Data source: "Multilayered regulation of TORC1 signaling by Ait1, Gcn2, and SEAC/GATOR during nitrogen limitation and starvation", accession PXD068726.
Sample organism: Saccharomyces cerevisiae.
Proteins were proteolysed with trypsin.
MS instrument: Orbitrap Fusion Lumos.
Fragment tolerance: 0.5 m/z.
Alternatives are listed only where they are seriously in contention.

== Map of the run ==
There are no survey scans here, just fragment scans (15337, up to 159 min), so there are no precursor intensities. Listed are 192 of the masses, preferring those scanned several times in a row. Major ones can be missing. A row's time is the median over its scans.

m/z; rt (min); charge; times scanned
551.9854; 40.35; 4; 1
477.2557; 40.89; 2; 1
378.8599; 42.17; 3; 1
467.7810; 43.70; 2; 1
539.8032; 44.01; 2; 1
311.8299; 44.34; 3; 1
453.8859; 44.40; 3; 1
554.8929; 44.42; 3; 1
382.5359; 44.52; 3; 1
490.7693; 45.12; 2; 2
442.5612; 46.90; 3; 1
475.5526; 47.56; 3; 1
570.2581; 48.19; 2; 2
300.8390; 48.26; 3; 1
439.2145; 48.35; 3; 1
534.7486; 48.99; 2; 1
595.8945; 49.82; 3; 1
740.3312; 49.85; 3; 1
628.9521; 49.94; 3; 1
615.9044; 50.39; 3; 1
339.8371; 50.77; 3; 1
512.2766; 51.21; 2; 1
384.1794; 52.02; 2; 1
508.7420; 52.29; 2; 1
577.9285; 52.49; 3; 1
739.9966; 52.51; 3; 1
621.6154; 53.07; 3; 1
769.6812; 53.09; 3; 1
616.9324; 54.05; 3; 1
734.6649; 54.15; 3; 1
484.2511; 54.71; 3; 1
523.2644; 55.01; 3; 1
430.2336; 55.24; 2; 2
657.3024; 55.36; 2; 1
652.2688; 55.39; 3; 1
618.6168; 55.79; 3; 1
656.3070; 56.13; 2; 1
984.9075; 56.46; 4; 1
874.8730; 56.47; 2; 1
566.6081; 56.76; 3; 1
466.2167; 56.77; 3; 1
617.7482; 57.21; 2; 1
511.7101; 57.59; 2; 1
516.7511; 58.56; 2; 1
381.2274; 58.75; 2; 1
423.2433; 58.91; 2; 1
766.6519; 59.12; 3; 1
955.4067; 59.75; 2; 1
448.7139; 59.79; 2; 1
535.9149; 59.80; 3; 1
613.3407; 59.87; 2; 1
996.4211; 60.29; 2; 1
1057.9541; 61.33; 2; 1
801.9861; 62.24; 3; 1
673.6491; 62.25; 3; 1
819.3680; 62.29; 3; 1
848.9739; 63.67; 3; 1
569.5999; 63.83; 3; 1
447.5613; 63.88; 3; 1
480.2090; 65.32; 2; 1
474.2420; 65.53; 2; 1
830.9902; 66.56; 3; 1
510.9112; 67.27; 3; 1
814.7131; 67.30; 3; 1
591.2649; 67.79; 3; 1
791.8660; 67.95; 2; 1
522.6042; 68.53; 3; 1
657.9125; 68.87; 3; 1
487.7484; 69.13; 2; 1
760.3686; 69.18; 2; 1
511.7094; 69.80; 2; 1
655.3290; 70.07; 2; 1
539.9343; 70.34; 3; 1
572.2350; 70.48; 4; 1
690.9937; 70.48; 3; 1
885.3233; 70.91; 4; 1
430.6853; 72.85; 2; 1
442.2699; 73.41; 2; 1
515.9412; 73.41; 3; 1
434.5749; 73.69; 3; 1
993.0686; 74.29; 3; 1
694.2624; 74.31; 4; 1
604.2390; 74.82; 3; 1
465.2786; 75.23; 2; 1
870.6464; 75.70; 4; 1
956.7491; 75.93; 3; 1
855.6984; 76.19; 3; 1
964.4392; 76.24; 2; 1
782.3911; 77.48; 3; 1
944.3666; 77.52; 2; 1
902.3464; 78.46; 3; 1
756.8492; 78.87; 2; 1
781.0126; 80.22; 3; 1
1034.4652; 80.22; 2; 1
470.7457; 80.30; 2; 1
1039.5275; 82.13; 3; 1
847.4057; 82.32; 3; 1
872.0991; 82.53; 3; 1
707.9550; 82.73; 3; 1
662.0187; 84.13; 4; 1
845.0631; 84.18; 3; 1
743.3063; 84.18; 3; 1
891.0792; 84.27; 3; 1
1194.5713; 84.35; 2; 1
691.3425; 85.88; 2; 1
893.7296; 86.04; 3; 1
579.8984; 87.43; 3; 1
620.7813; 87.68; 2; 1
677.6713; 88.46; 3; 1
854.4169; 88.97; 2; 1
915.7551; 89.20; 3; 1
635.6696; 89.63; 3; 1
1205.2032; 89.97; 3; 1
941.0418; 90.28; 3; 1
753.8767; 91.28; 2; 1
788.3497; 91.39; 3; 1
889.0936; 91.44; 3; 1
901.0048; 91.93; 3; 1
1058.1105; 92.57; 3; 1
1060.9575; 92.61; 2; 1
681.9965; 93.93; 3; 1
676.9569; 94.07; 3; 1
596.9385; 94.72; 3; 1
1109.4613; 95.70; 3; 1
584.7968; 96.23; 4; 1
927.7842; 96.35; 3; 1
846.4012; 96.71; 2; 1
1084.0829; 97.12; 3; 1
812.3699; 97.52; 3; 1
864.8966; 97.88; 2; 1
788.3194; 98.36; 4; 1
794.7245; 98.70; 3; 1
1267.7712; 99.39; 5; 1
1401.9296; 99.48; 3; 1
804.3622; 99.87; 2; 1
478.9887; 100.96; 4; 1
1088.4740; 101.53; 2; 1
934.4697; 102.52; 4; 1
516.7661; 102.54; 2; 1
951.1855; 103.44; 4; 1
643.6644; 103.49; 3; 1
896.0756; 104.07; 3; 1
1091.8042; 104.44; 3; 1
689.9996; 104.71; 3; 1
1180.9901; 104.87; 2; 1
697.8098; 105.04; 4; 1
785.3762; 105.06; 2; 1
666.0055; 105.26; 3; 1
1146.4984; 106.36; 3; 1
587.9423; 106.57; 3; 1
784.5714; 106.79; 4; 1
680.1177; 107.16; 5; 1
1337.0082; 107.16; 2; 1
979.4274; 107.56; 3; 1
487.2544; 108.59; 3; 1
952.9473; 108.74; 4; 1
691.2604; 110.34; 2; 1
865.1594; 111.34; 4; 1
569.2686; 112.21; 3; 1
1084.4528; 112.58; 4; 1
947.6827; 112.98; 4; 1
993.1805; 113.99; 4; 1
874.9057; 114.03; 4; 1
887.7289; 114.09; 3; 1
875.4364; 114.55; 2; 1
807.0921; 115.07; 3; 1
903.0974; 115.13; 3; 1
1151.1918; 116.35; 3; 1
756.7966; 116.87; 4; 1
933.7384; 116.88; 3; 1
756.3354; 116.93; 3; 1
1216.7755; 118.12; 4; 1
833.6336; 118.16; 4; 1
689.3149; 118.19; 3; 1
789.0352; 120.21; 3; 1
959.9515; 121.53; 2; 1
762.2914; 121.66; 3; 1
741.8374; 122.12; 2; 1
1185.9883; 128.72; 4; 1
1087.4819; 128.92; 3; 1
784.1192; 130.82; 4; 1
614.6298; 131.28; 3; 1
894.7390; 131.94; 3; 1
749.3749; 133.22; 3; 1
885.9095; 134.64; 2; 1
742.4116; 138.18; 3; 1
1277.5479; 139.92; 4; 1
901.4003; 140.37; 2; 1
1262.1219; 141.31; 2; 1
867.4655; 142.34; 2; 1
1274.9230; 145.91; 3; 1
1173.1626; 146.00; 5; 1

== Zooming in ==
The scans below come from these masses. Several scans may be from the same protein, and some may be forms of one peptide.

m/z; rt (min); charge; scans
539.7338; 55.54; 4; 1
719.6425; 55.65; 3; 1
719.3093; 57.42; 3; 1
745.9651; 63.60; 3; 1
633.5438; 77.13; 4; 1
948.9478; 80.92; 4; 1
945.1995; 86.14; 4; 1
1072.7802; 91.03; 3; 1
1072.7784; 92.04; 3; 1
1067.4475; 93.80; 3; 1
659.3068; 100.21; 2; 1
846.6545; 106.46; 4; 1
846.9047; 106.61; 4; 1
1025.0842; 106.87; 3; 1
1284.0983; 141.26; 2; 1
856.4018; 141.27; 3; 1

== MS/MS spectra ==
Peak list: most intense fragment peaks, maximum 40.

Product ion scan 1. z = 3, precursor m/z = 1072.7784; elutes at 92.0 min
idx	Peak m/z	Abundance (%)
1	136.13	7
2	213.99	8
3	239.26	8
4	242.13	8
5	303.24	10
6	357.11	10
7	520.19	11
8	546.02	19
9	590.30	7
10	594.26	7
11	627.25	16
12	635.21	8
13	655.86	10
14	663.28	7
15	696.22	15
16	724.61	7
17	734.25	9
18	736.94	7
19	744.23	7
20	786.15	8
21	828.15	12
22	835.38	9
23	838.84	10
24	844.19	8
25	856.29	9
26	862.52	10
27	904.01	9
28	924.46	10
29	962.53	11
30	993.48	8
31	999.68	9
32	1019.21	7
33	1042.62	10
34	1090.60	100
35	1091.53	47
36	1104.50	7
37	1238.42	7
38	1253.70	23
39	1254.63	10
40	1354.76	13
Fragment ions: 136.13 = immonium Y; 303.24 = y2; 546.02 = y9²⁺; 590.30 = b5-H3PO4; 627.25 = y10²⁺; 696.22 = b12-H3PO4²⁺; 862.52 = y7; 993.48 = y8; 1090.60 = y9; 1091.53 = y9 13C; 1104.50 = b9-H3PO4; 1253.70 = y10; 1254.63 = y10 13C; 1354.76 = y11
Peptide matches:
- M(+15.99)S(+79.97)DEEHTFETADAGSSATYPMQC(+57.02)SALRK, probability 50%
- M(+15.99)SDEEHT(+79.97)FETADAGSSATYPMQC(+57.02)SALRK, probability 20%
- M(+15.99)SDEEHTFET(+79.97)ADAGSSATYPMQC(+57.02)SALRK, probability 10%
Same sequence; the site is what is uncertain.
Source protein: Eukaryotic translation initiation factor 5A-1 (HYP2, P23301), if the peptide is right

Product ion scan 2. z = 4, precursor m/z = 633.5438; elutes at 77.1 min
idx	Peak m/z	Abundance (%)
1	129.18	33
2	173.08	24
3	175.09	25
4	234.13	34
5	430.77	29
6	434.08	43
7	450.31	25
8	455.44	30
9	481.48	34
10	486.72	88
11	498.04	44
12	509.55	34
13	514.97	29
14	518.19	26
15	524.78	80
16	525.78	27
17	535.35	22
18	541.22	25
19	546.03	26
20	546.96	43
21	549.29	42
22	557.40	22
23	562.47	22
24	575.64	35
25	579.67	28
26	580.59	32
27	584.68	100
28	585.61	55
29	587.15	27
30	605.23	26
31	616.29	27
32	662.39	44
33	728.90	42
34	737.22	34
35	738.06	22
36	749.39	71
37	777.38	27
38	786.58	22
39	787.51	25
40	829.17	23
Fragment ions: 129.18 = a1 or y1-H2O; 234.13 = y2; 549.29 = y5; 557.40 = b13³⁺; 662.39 = y6; 749.39 = y7; 777.38 = y13²⁺
Peptide matches:
- RGQLEEQHRS(+79.97)S(+79.97)SNLSLDSLSK, probability 30%
- RGQLEEQHRSS(+79.97)S(+79.97)NLSLDSLSK, probability 30%
- RGQLEEQHRS(+79.97)SS(+79.97)NLSLDSLSK, probability 30%
Same sequence; the site is what is uncertain.
Source protein: RNA-binding protein PIN4 (PIN4, P34217)

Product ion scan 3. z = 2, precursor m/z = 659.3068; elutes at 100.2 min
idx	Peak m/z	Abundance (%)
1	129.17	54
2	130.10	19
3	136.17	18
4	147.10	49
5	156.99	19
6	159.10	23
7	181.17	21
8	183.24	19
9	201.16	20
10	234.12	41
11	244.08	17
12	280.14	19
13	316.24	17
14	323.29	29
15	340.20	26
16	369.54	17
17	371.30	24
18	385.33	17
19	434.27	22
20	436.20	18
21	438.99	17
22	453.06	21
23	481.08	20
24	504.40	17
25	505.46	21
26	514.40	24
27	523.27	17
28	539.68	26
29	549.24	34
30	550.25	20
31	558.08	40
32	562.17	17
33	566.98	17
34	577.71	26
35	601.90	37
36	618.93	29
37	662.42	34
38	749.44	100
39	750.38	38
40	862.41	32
Fragment ions: 129.17 = y1-H2O; 147.10 = y1 or a2; 156.99 = b2-H2O; 234.12 = y2; 244.08 = b3-H3PO4; 434.27 = y4; 438.99 = b4-NH3; 523.27 = y10-H3PO4²⁺; 549.24 = y5; 566.98 = y11-H3PO4²⁺; 662.42 = y6; 749.44 = y7; 750.38 = y7 13C; 862.41 = y8
Peptide matches:
- SSS(+79.97)NLSLDSLSK, probability 40%
- SS(+79.97)SNLSLDSLSK, probability 35%
- S(+79.97)SSNLSLDSLSK, probability 25%
Same sequence; the site is what is uncertain.
Source protein: RNA-binding protein PIN4 (PIN4, P34217)

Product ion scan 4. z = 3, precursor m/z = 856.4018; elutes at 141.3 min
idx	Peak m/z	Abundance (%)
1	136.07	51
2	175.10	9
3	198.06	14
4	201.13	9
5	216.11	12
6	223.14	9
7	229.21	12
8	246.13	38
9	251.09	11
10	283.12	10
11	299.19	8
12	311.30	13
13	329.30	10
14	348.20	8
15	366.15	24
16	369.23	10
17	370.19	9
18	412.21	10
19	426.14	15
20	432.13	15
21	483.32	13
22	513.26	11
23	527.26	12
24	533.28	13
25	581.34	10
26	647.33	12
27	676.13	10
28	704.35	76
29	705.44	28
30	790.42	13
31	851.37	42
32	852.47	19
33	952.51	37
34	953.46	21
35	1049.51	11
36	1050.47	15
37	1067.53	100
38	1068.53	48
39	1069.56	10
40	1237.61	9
Fragment ions: 136.07 = immonium Y; 175.10 = y1; 223.14 = a2; 229.21 = y2-NH3; 246.13 = y2; 251.09 = b2; 366.15 = b3; 426.14 = y8²⁺; 432.13 = y4; 533.28 = y5; 647.33 = y6; 704.35 = y7; 705.44 = y7 13C; 790.42 = b7-NH3; 851.37 = y8; 852.47 = y8 13C; 952.51 = y9; 953.46 = y9 13C; 1049.51 = y10-H2O; 1050.47 = y10-NH3; 1067.53 = y10; 1237.61 = y12
Peptide matches:
- YSDLNTLLAT(+79.97)GTGIDTFGNTGEAR, probability 45%
- YSDLNTLLATGT(+79.97)GIDTFGNTGEAR, probability 30%
- YSDLNT(+79.97)LLATGTGIDTFGNTGEAR, probability 25%
Same sequence; the site is what is uncertain.
Source protein: Epsin-2 (ENT2, Q05785)

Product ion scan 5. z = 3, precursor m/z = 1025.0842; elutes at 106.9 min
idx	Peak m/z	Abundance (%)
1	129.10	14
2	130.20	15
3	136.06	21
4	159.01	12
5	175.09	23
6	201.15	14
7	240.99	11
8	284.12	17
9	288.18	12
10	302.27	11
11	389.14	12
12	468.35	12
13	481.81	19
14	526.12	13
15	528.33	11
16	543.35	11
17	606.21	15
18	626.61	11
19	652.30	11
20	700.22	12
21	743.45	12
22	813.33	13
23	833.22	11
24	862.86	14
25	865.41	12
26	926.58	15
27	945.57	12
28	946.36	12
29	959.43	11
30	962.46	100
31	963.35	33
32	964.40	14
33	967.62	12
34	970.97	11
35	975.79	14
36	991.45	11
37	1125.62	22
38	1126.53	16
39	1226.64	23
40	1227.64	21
Fragment ions: 136.06 = immonium Y; 175.09 = y1; 201.15 = b2-H3PO4; 288.18 = y2; 481.81 = y8²⁺; 606.21 = y5; 865.41 = y7; 959.43 = b8-H3PO4; 962.46 = y8; 963.35 = y8 13C; 1125.62 = y9; 1126.53 = y9 13C; 1226.64 = y10; 1227.64 = y10 13C
Peptide matches:
- MS(+79.97)DEEHTFETADAGSSATYPMQC(+57.02)SALR at M+1, probability 50%
- MSDEEHTFETADAGS(+79.97)SATYPMQC(+57.02)SALR at M+1, probability 10%
- MSDEEHTFETADAGSS(+79.97)ATYPMQC(+57.02)SALR at M+1, probability 10%
- MSDEEHT(+79.97)FETADAGSSATYPMQC(+57.02)SALR at M+1, probability 10%
Same sequence; the site is what is uncertain.
Source protein: Eukaryotic translation initiation factor 5A-1 (HYP2, P23301), if the peptide is right

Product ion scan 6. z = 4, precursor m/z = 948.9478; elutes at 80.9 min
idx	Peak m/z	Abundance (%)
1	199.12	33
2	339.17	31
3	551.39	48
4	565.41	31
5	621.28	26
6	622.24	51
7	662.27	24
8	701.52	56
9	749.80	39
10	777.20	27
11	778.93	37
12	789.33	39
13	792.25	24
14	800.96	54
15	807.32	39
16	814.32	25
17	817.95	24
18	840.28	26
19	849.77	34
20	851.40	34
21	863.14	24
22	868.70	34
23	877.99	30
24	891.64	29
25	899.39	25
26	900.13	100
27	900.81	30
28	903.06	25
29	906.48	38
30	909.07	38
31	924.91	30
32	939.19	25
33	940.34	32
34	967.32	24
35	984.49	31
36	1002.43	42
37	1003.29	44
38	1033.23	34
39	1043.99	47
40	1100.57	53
Fragment ions: 199.12 = a2; 565.41 = b10²⁺; 621.28 = y6; 749.80 = b13²⁺; 777.20 = b7; 814.32 = b14²⁺; 851.40 = y23³⁺; 906.48 = b16²⁺; 1002.43 = y10-H3PO4; 1003.29 = y9; 1043.99 = y28³⁺; 1100.57 = y10
Peptide matches:
- ILDHANLQSHLQQQGQM(+15.99)TSAHPLQPNST(+79.97)GGSMNR, probability 40%
- ILDHANLQSHLQQQGQM(+15.99)TSAHPLQPNSTGGS(+79.97)MNR, probability 25%
- ILDHANLQSHLQQQGQM(+15.99)TSAHPLQPNS(+79.97)TGGSMNR, probability 25%
Same sequence; the site is what is uncertain.
Source protein: RNA-binding protein PIN4 (PIN4, P34217)

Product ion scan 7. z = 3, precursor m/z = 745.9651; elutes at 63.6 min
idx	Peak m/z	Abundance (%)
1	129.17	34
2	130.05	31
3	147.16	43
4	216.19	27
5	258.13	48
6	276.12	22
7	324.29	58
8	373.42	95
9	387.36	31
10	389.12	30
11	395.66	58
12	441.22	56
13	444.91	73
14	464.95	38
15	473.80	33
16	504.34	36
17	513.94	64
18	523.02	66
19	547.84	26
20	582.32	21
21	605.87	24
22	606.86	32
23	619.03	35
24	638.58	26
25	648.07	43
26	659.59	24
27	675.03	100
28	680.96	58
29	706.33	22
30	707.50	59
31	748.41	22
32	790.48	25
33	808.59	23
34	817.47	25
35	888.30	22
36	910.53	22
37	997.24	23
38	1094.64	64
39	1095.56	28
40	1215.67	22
Fragment ions: 129.17 = y1-H2O; 147.16 = y1; 276.12 = y2; 387.36 = b6²⁺; 389.12 = y3; 395.66 = b7-H3PO4²⁺; 441.22 = b4-H3PO4; 444.91 = b7²⁺; 504.34 = y4; 523.02 = b9-H3PO4²⁺; 547.84 = y9²⁺; 582.32 = y10-H3PO4²⁺; 619.03 = y5; 675.03 = y11²⁺; 790.48 = b7-H3PO4; 888.30 = b7; 910.53 = y7; 997.24 = y8; 1094.64 = y9; 1095.56 = y9 13C
Peptide matches:
- T(+79.97)RSNPHDSS(+79.97)PSYQDDLEK, probability 85%
- TRS(+79.97)NPHDSS(+79.97)PSYQDDLEK, probability 10%
Same sequence; the site is what is uncertain.
Source protein: Epsin-2 (ENT2, Q05785)

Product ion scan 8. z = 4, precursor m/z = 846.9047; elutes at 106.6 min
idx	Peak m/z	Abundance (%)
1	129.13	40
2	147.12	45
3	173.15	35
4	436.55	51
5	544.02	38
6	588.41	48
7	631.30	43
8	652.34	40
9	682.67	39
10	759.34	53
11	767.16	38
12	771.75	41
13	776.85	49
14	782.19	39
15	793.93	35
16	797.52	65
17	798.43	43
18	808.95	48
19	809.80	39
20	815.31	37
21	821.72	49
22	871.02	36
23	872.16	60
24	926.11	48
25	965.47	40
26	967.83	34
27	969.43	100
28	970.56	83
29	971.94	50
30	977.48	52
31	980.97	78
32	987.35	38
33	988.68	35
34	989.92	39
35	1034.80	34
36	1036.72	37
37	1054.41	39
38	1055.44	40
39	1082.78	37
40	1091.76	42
Fragment ions: 129.13 = y1-H2O; 147.12 = y1; 173.15 = a2; 631.30 = y5; 759.34 = y6; 969.43 = b10; 987.35 = y8 or y26³⁺
Peptide matches:
- SLSHSGLDDGLEQGLNRS(+79.97)LS(+79.97)GLDLQNQNKK at M+1, probability 45%
- SLSHS(+79.97)GLDDGLEQGLNRSLS(+79.97)GLDLQNQNKK at M+1, probability 5%
- S(+79.97)LSHSGLDDGLEQGLNRSLS(+79.97)GLDLQNQNKK at M+1, probability 5%
- SLSHS(+79.97)GLDDGLEQGLNRS(+79.97)LSGLDLQNQNKK at M+1, probability 5%
Same sequence; the site is what is uncertain.
Source protein: RNA-binding protein PIN4 (PIN4, P34217), if the peptide is right

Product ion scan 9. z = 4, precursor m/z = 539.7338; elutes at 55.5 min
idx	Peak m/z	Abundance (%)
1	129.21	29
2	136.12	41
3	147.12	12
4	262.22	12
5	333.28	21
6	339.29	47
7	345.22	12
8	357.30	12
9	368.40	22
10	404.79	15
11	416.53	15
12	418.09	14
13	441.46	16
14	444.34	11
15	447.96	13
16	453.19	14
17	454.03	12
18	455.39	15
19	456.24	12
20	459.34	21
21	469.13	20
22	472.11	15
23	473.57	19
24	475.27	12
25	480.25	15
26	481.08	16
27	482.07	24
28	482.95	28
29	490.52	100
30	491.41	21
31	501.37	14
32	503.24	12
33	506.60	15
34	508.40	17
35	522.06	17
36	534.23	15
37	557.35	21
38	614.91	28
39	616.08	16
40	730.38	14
Fragment ions: 136.12 = immonium Y; 147.12 = y1; 345.22 = b3; 404.79 = b7²⁺; 459.34 = b4; 482.95 = b9-H3PO4²⁺; 614.91 = b11-H2O²⁺
Peptide matches:
- TRSNPHDSS(+79.97)PSYQDDLEK, probability 50%
- TRSNPHDSSPSY(+79.97)QDDLEK, probability 15%
- TRSNPHDSSPS(+79.97)YQDDLEK, probability 10%
- T(+79.97)RSNPHDSSPSYQDDLEK, probability 10%
Same sequence; the site is what is uncertain.
Source protein: Epsin-2 (ENT2, Q05785)

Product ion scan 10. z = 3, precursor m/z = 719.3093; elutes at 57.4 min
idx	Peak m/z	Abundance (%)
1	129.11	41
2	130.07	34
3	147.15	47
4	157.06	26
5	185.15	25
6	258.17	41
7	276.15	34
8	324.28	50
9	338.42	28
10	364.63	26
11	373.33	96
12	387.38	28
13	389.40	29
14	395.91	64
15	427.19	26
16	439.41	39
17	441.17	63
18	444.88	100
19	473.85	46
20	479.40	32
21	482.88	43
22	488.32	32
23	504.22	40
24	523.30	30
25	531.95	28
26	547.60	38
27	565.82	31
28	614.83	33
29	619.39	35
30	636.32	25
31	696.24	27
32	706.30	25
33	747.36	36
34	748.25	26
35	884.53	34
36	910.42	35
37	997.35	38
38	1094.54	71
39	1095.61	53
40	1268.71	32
Against scan 7, the neutral mass is about 79.97 Da lighter. Recurring here: that scan's y2, y3, y4, y5, y7, y8, y9 and y9²⁺.
Fragment ions: 129.11 = y1-H2O; 147.15 = y1; 276.15 = y2; 338.42 = b6-H3PO4²⁺; 387.38 = b6²⁺ or b10³⁺; 389.40 = y3; 395.91 = b7-H3PO4²⁺; 439.41 = b8-H3PO4²⁺; 441.17 = b4-H3PO4; 444.88 = b7²⁺; 482.88 = b9-H3PO4²⁺; 488.32 = b8²⁺; 504.22 = y4; 531.95 = b9²⁺; 547.60 = y9²⁺; 614.83 = b11-H2O²⁺; 619.39 = y5; 636.32 = b5; 696.24 = b12-H2O²⁺; 747.36 = y6; 884.53 = b15²⁺; 910.42 = y7; 997.35 = y8; 1094.54 = y9; 1095.61 = y9 13C; 1268.71 = y11
Peptide matches:
- T(+79.97)RSNPHDSSPSYQDDLEK, probability 90%
- TRS(+79.97)NPHDSSPSYQDDLEK, probability 10%
Same sequence; the site is what is uncertain.
Source protein: Epsin-2 (ENT2, Q05785)

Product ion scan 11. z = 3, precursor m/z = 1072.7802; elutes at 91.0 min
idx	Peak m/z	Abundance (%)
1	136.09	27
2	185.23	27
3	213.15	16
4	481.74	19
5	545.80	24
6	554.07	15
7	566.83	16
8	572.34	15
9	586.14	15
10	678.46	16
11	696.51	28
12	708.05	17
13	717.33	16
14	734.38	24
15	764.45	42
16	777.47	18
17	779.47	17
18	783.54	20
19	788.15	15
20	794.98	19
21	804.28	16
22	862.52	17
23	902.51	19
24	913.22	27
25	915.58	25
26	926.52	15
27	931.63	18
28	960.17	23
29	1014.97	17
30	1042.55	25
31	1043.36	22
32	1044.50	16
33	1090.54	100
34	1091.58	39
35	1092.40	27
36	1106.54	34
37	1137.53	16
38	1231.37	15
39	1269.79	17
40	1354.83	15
Fragment ions: 136.09 = immonium Y; 545.80 = y9²⁺; 696.51 = b12-H3PO4²⁺; 717.33 = y6-NH3; 734.38 = y6; 764.45 = y21³⁺; 804.28 = b15-H3PO4²⁺; 862.52 = y7; 931.63 = b17²⁺; 1014.97 = b19-H3PO4²⁺; 1090.54 = y9; 1091.58 = y9 13C; 1354.83 = y11
Peptide matches:
- M(+15.99)S(+79.97)DEEHTFETADAGSSATYPMQC(+57.02)SALRK, probability 25%
- M(+15.99)SDEEHTFETADAGS(+79.97)SATYPMQC(+57.02)SALRK, probability 20%
- M(+15.99)SDEEHTFETADAGSS(+79.97)ATYPMQC(+57.02)SALRK, probability 15%
- M(+15.99)SDEEHT(+79.97)FETADAGSSATYPMQC(+57.02)SALRK, probability 15%
Same sequence; the site is what is uncertain.
Source protein: Eukaryotic translation initiation factor 5A-1 (HYP2, P23301), if the peptide is right

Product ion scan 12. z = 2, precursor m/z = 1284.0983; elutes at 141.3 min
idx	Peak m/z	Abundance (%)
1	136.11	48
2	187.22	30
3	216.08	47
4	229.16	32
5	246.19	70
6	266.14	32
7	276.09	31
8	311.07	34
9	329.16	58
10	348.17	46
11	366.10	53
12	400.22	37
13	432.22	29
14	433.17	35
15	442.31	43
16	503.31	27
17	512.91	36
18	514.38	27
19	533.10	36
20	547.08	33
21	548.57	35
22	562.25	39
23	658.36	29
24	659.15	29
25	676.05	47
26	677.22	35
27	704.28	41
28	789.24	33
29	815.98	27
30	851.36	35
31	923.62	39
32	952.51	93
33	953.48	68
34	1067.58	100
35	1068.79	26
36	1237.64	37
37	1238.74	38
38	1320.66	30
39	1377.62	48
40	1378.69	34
Fragment ions: 246.19 = y2; 348.17 = b3-H2O; 366.10 = b3; 432.22 = y4; 533.10 = y5; 704.28 = y7; 789.24 = b7-H3PO4; 851.36 = y8; 952.51 = y9; 953.48 = y9 13C; 1067.58 = y10; 1237.64 = y12; 1320.66 = y13-H2O
Peptide matches:
- YSDLNT(+79.97)LLATGTGIDTFGNTGEAR, probability 35%
- YSDLNTLLATGT(+79.97)GIDTFGNTGEAR, probability 35%
- YSDLNTLLAT(+79.97)GTGIDTFGNTGEAR, probability 15%
- YS(+79.97)DLNTLLATGTGIDTFGNTGEAR, probability 5%
Same sequence; the site is what is uncertain.
Source protein: Epsin-2 (ENT2, Q05785)

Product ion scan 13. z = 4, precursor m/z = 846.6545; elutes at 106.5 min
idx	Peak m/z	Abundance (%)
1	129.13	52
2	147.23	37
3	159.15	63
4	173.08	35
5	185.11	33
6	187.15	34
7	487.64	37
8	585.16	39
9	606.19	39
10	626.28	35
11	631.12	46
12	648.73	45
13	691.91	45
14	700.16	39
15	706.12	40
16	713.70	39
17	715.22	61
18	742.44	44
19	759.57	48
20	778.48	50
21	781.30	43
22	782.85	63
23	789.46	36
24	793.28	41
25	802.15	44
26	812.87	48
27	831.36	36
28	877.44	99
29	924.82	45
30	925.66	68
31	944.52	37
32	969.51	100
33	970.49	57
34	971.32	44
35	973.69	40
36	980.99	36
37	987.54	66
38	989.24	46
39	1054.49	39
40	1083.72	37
Fragment ions: 129.13 = y1-H2O; 147.23 = y1; 173.08 = a2; 759.57 = y6; 812.87 = b16²⁺; 969.51 = b10; 970.49 = b10 13C; 987.54 = y8
Peptide matches:
- SLSHSGLDDGLEQGLNRS(+79.97)LS(+79.97)GLDLQNQNKK, probability 15%
- SLSHS(+79.97)GLDDGLEQGLNRSLS(+79.97)GLDLQNQNKK, probability 10%
- S(+79.97)LSHSGLDDGLEQGLNRSLS(+79.97)GLDLQNQNKK, probability 10%
- SLSHS(+79.97)GLDDGLEQGLNRS(+79.97)LSGLDLQNQNKK, probability 10%
Same sequence; the site is what is uncertain.
Source protein: RNA-binding protein PIN4 (PIN4, P34217), if the peptide is right

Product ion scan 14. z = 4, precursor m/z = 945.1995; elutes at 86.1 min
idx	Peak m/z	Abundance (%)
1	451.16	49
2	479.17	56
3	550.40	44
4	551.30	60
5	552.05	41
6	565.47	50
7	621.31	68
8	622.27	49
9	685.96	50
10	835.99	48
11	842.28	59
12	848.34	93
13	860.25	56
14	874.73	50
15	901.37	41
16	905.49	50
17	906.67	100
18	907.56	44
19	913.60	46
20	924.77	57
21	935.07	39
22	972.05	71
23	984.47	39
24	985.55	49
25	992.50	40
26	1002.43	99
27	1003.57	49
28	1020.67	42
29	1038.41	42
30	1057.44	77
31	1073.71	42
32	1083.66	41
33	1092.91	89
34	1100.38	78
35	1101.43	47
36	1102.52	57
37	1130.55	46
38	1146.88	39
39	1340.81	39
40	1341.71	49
Fragment ions: 479.17 = b4; 550.40 = b5; 565.47 = b10²⁺; 621.31 = y6; 685.96 = b12²⁺; 905.49 = b8; 906.67 = b16²⁺; 972.05 = b17²⁺; 992.50 = b9; 1002.43 = y10-H3PO4; 1100.38 = y10; 1101.43 = y10 13C; 1130.55 = y11-H3PO4; 1341.71 = y12
Peptide matches:
- ILDHANLQSHLQQQGQMTSAHPLQPNS(+79.97)TGGSMNR at M+1, probability 55%
- ILDHANLQSHLQQQGQMTSAHPLQPNST(+79.97)GGSMNR at M+1, probability 20%
- ILDHANLQSHLQQQGQMTS(+79.97)AHPLQPNSTGGSMNR at M+1, probability 10%
- ILDHANLQSHLQQQGQMT(+79.97)SAHPLQPNSTGGSMNR at M+1, probability 5%
Same sequence; the site is what is uncertain.
Source protein: RNA-binding protein PIN4 (PIN4, P34217)

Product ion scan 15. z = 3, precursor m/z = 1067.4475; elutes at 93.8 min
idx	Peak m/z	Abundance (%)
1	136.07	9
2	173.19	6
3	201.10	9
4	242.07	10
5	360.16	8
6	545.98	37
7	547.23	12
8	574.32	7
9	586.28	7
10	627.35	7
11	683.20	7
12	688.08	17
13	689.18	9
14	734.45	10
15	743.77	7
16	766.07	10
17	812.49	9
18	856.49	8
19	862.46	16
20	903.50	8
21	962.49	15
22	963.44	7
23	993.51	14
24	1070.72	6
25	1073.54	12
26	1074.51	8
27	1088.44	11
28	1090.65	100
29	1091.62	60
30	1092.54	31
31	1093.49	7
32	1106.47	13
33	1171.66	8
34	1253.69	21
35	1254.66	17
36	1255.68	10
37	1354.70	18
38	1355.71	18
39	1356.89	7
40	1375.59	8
Fragment ions: 136.07 = immonium Y; 201.10 = b2-H2O; 545.98 = y9²⁺; 627.35 = y10²⁺; 734.45 = y6; 862.46 = y7; 993.51 = y8; 1073.54 = y9-NH3; 1074.51 = y9-NH3 13C; 1088.44 = b9-H2O; 1090.65 = y9; 1091.62 = y9 13C; 1106.47 = b9; 1253.69 = y10; 1254.66 = y10 13C; 1354.70 = y11; 1355.71 = y11 13C; 1375.59 = b12-H3PO4
Peptide matches:
- MSDEEHTFET(+79.97)ADAGSSATYPMQC(+57.02)SALRK, probability 30%
- MS(+79.97)DEEHTFETADAGSSATYPMQC(+57.02)SALRK, probability 25%
- MSDEEHTFETADAGS(+79.97)SATYPMQC(+57.02)SALRK, probability 15%
- MSDEEHTFETADAGSS(+79.97)ATYPMQC(+57.02)SALRK, probability 10%
Same sequence; the site is what is uncertain.
Source protein: Eukaryotic translation initiation factor 5A-1 (HYP2, P23301), if the peptide is right

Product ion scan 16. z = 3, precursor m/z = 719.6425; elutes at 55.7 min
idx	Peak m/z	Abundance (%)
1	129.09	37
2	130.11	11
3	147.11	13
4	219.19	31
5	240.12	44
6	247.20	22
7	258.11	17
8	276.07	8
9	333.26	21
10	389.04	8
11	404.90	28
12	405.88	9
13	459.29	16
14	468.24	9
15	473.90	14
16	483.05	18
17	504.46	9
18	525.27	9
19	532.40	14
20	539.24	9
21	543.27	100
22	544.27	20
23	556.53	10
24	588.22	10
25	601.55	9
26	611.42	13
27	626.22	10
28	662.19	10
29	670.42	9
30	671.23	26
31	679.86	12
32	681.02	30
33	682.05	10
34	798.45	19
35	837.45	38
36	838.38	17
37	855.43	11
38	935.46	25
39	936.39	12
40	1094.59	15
Fragment ions: 129.09 = y1-H2O; 147.11 = y1; 240.12 = b2-H2O; 258.11 = b2; 276.07 = y2; 389.04 = y3; 404.90 = b7²⁺; 459.29 = b4; 483.05 = b9-H3PO4²⁺; 504.46 = y4; 1094.59 = y9
Peptide matches:
- TRSNPHDSS(+79.97)PSYQDDLEK at M+1, probability 60%
- T(+79.97)RSNPHDSSPSYQDDLEK at M+1, probability 20%
- TRSNPHDS(+79.97)SPSYQDDLEK at M+1, probability 10%
Same sequence; the site is what is uncertain.
Source protein: Epsin-2 (ENT2, Q05785)

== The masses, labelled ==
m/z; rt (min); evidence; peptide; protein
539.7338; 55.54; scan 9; TRSNPHDSS(+79.97)PSYQDDLEK (site uncertain); ENT2
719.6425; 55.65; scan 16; TRSNPHDSS(+79.97)PSYQDDLEK at M+1 (site uncertain); ENT2
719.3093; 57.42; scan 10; T(+79.97)RSNPHDSSPSYQDDLEK (site uncertain); ENT2
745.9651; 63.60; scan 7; T(+79.97)RSNPHDSS(+79.97)PSYQDDLEK (site uncertain); ENT2
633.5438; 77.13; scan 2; RGQLEEQHRS(+79.97)S(+79.97)SNLSLDSLSK (site uncertain); PIN4
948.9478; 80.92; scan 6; ILDHANLQSHLQQQGQM(+15.99)TSAHPLQPNST(+79.97)GGSMNR (site uncertain); PIN4
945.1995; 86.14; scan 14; ILDHANLQSHLQQQGQMTSAHPLQPNS(+79.97)TGGSMNR at M+1 (site uncertain); PIN4
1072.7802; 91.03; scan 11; M(+15.99)S(+79.97)DEEHTFETADAGSSATYPMQC(+57.02)SALRK (only a guess); HYP2, if the peptide is right
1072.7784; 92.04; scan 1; M(+15.99)S(+79.97)DEEHTFETADAGSSATYPMQC(+57.02)SALRK (only a guess); HYP2, if the peptide is right
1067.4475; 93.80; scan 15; MSDEEHTFET(+79.97)ADAGSSATYPMQC(+57.02)SALRK (only a guess); HYP2, if the peptide is right
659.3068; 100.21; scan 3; SSS(+79.97)NLSLDSLSK (site uncertain); PIN4
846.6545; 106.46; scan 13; SLSHSGLDDGLEQGLNRS(+79.97)LS(+79.97)GLDLQNQNKK (only a guess); PIN4, if the peptide is right
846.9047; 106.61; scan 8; SLSHSGLDDGLEQGLNRS(+79.97)LS(+79.97)GLDLQNQNKK at M+1 (only a guess); PIN4, if the peptide is right
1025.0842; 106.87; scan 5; MS(+79.97)DEEHTFETADAGSSATYPMQC(+57.02)SALR at M+1 (uncertain); HYP2, if the peptide is right
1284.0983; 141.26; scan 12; YSDLNT(+79.97)LLATGTGIDTFGNTGEAR (site uncertain); ENT2
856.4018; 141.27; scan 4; YSDLNTLLAT(+79.97)GTGIDTFGNTGEAR (site uncertain); ENT2

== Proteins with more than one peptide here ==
- Scans 2, 3, 6 and 14: 3 peptides of RNA-binding protein PIN4 (PIN4, P34217). These scans cover residues 180-200 and 363-396 of its 668 residues. Scans 8 and 13 may belong here too.
- Scans 4, 7, 9, 10, 12 and 16: 2 peptides of Epsin-2 (ENT2, Q05785). These scans cover residues 165-182 and 439-462 of its 613 residues.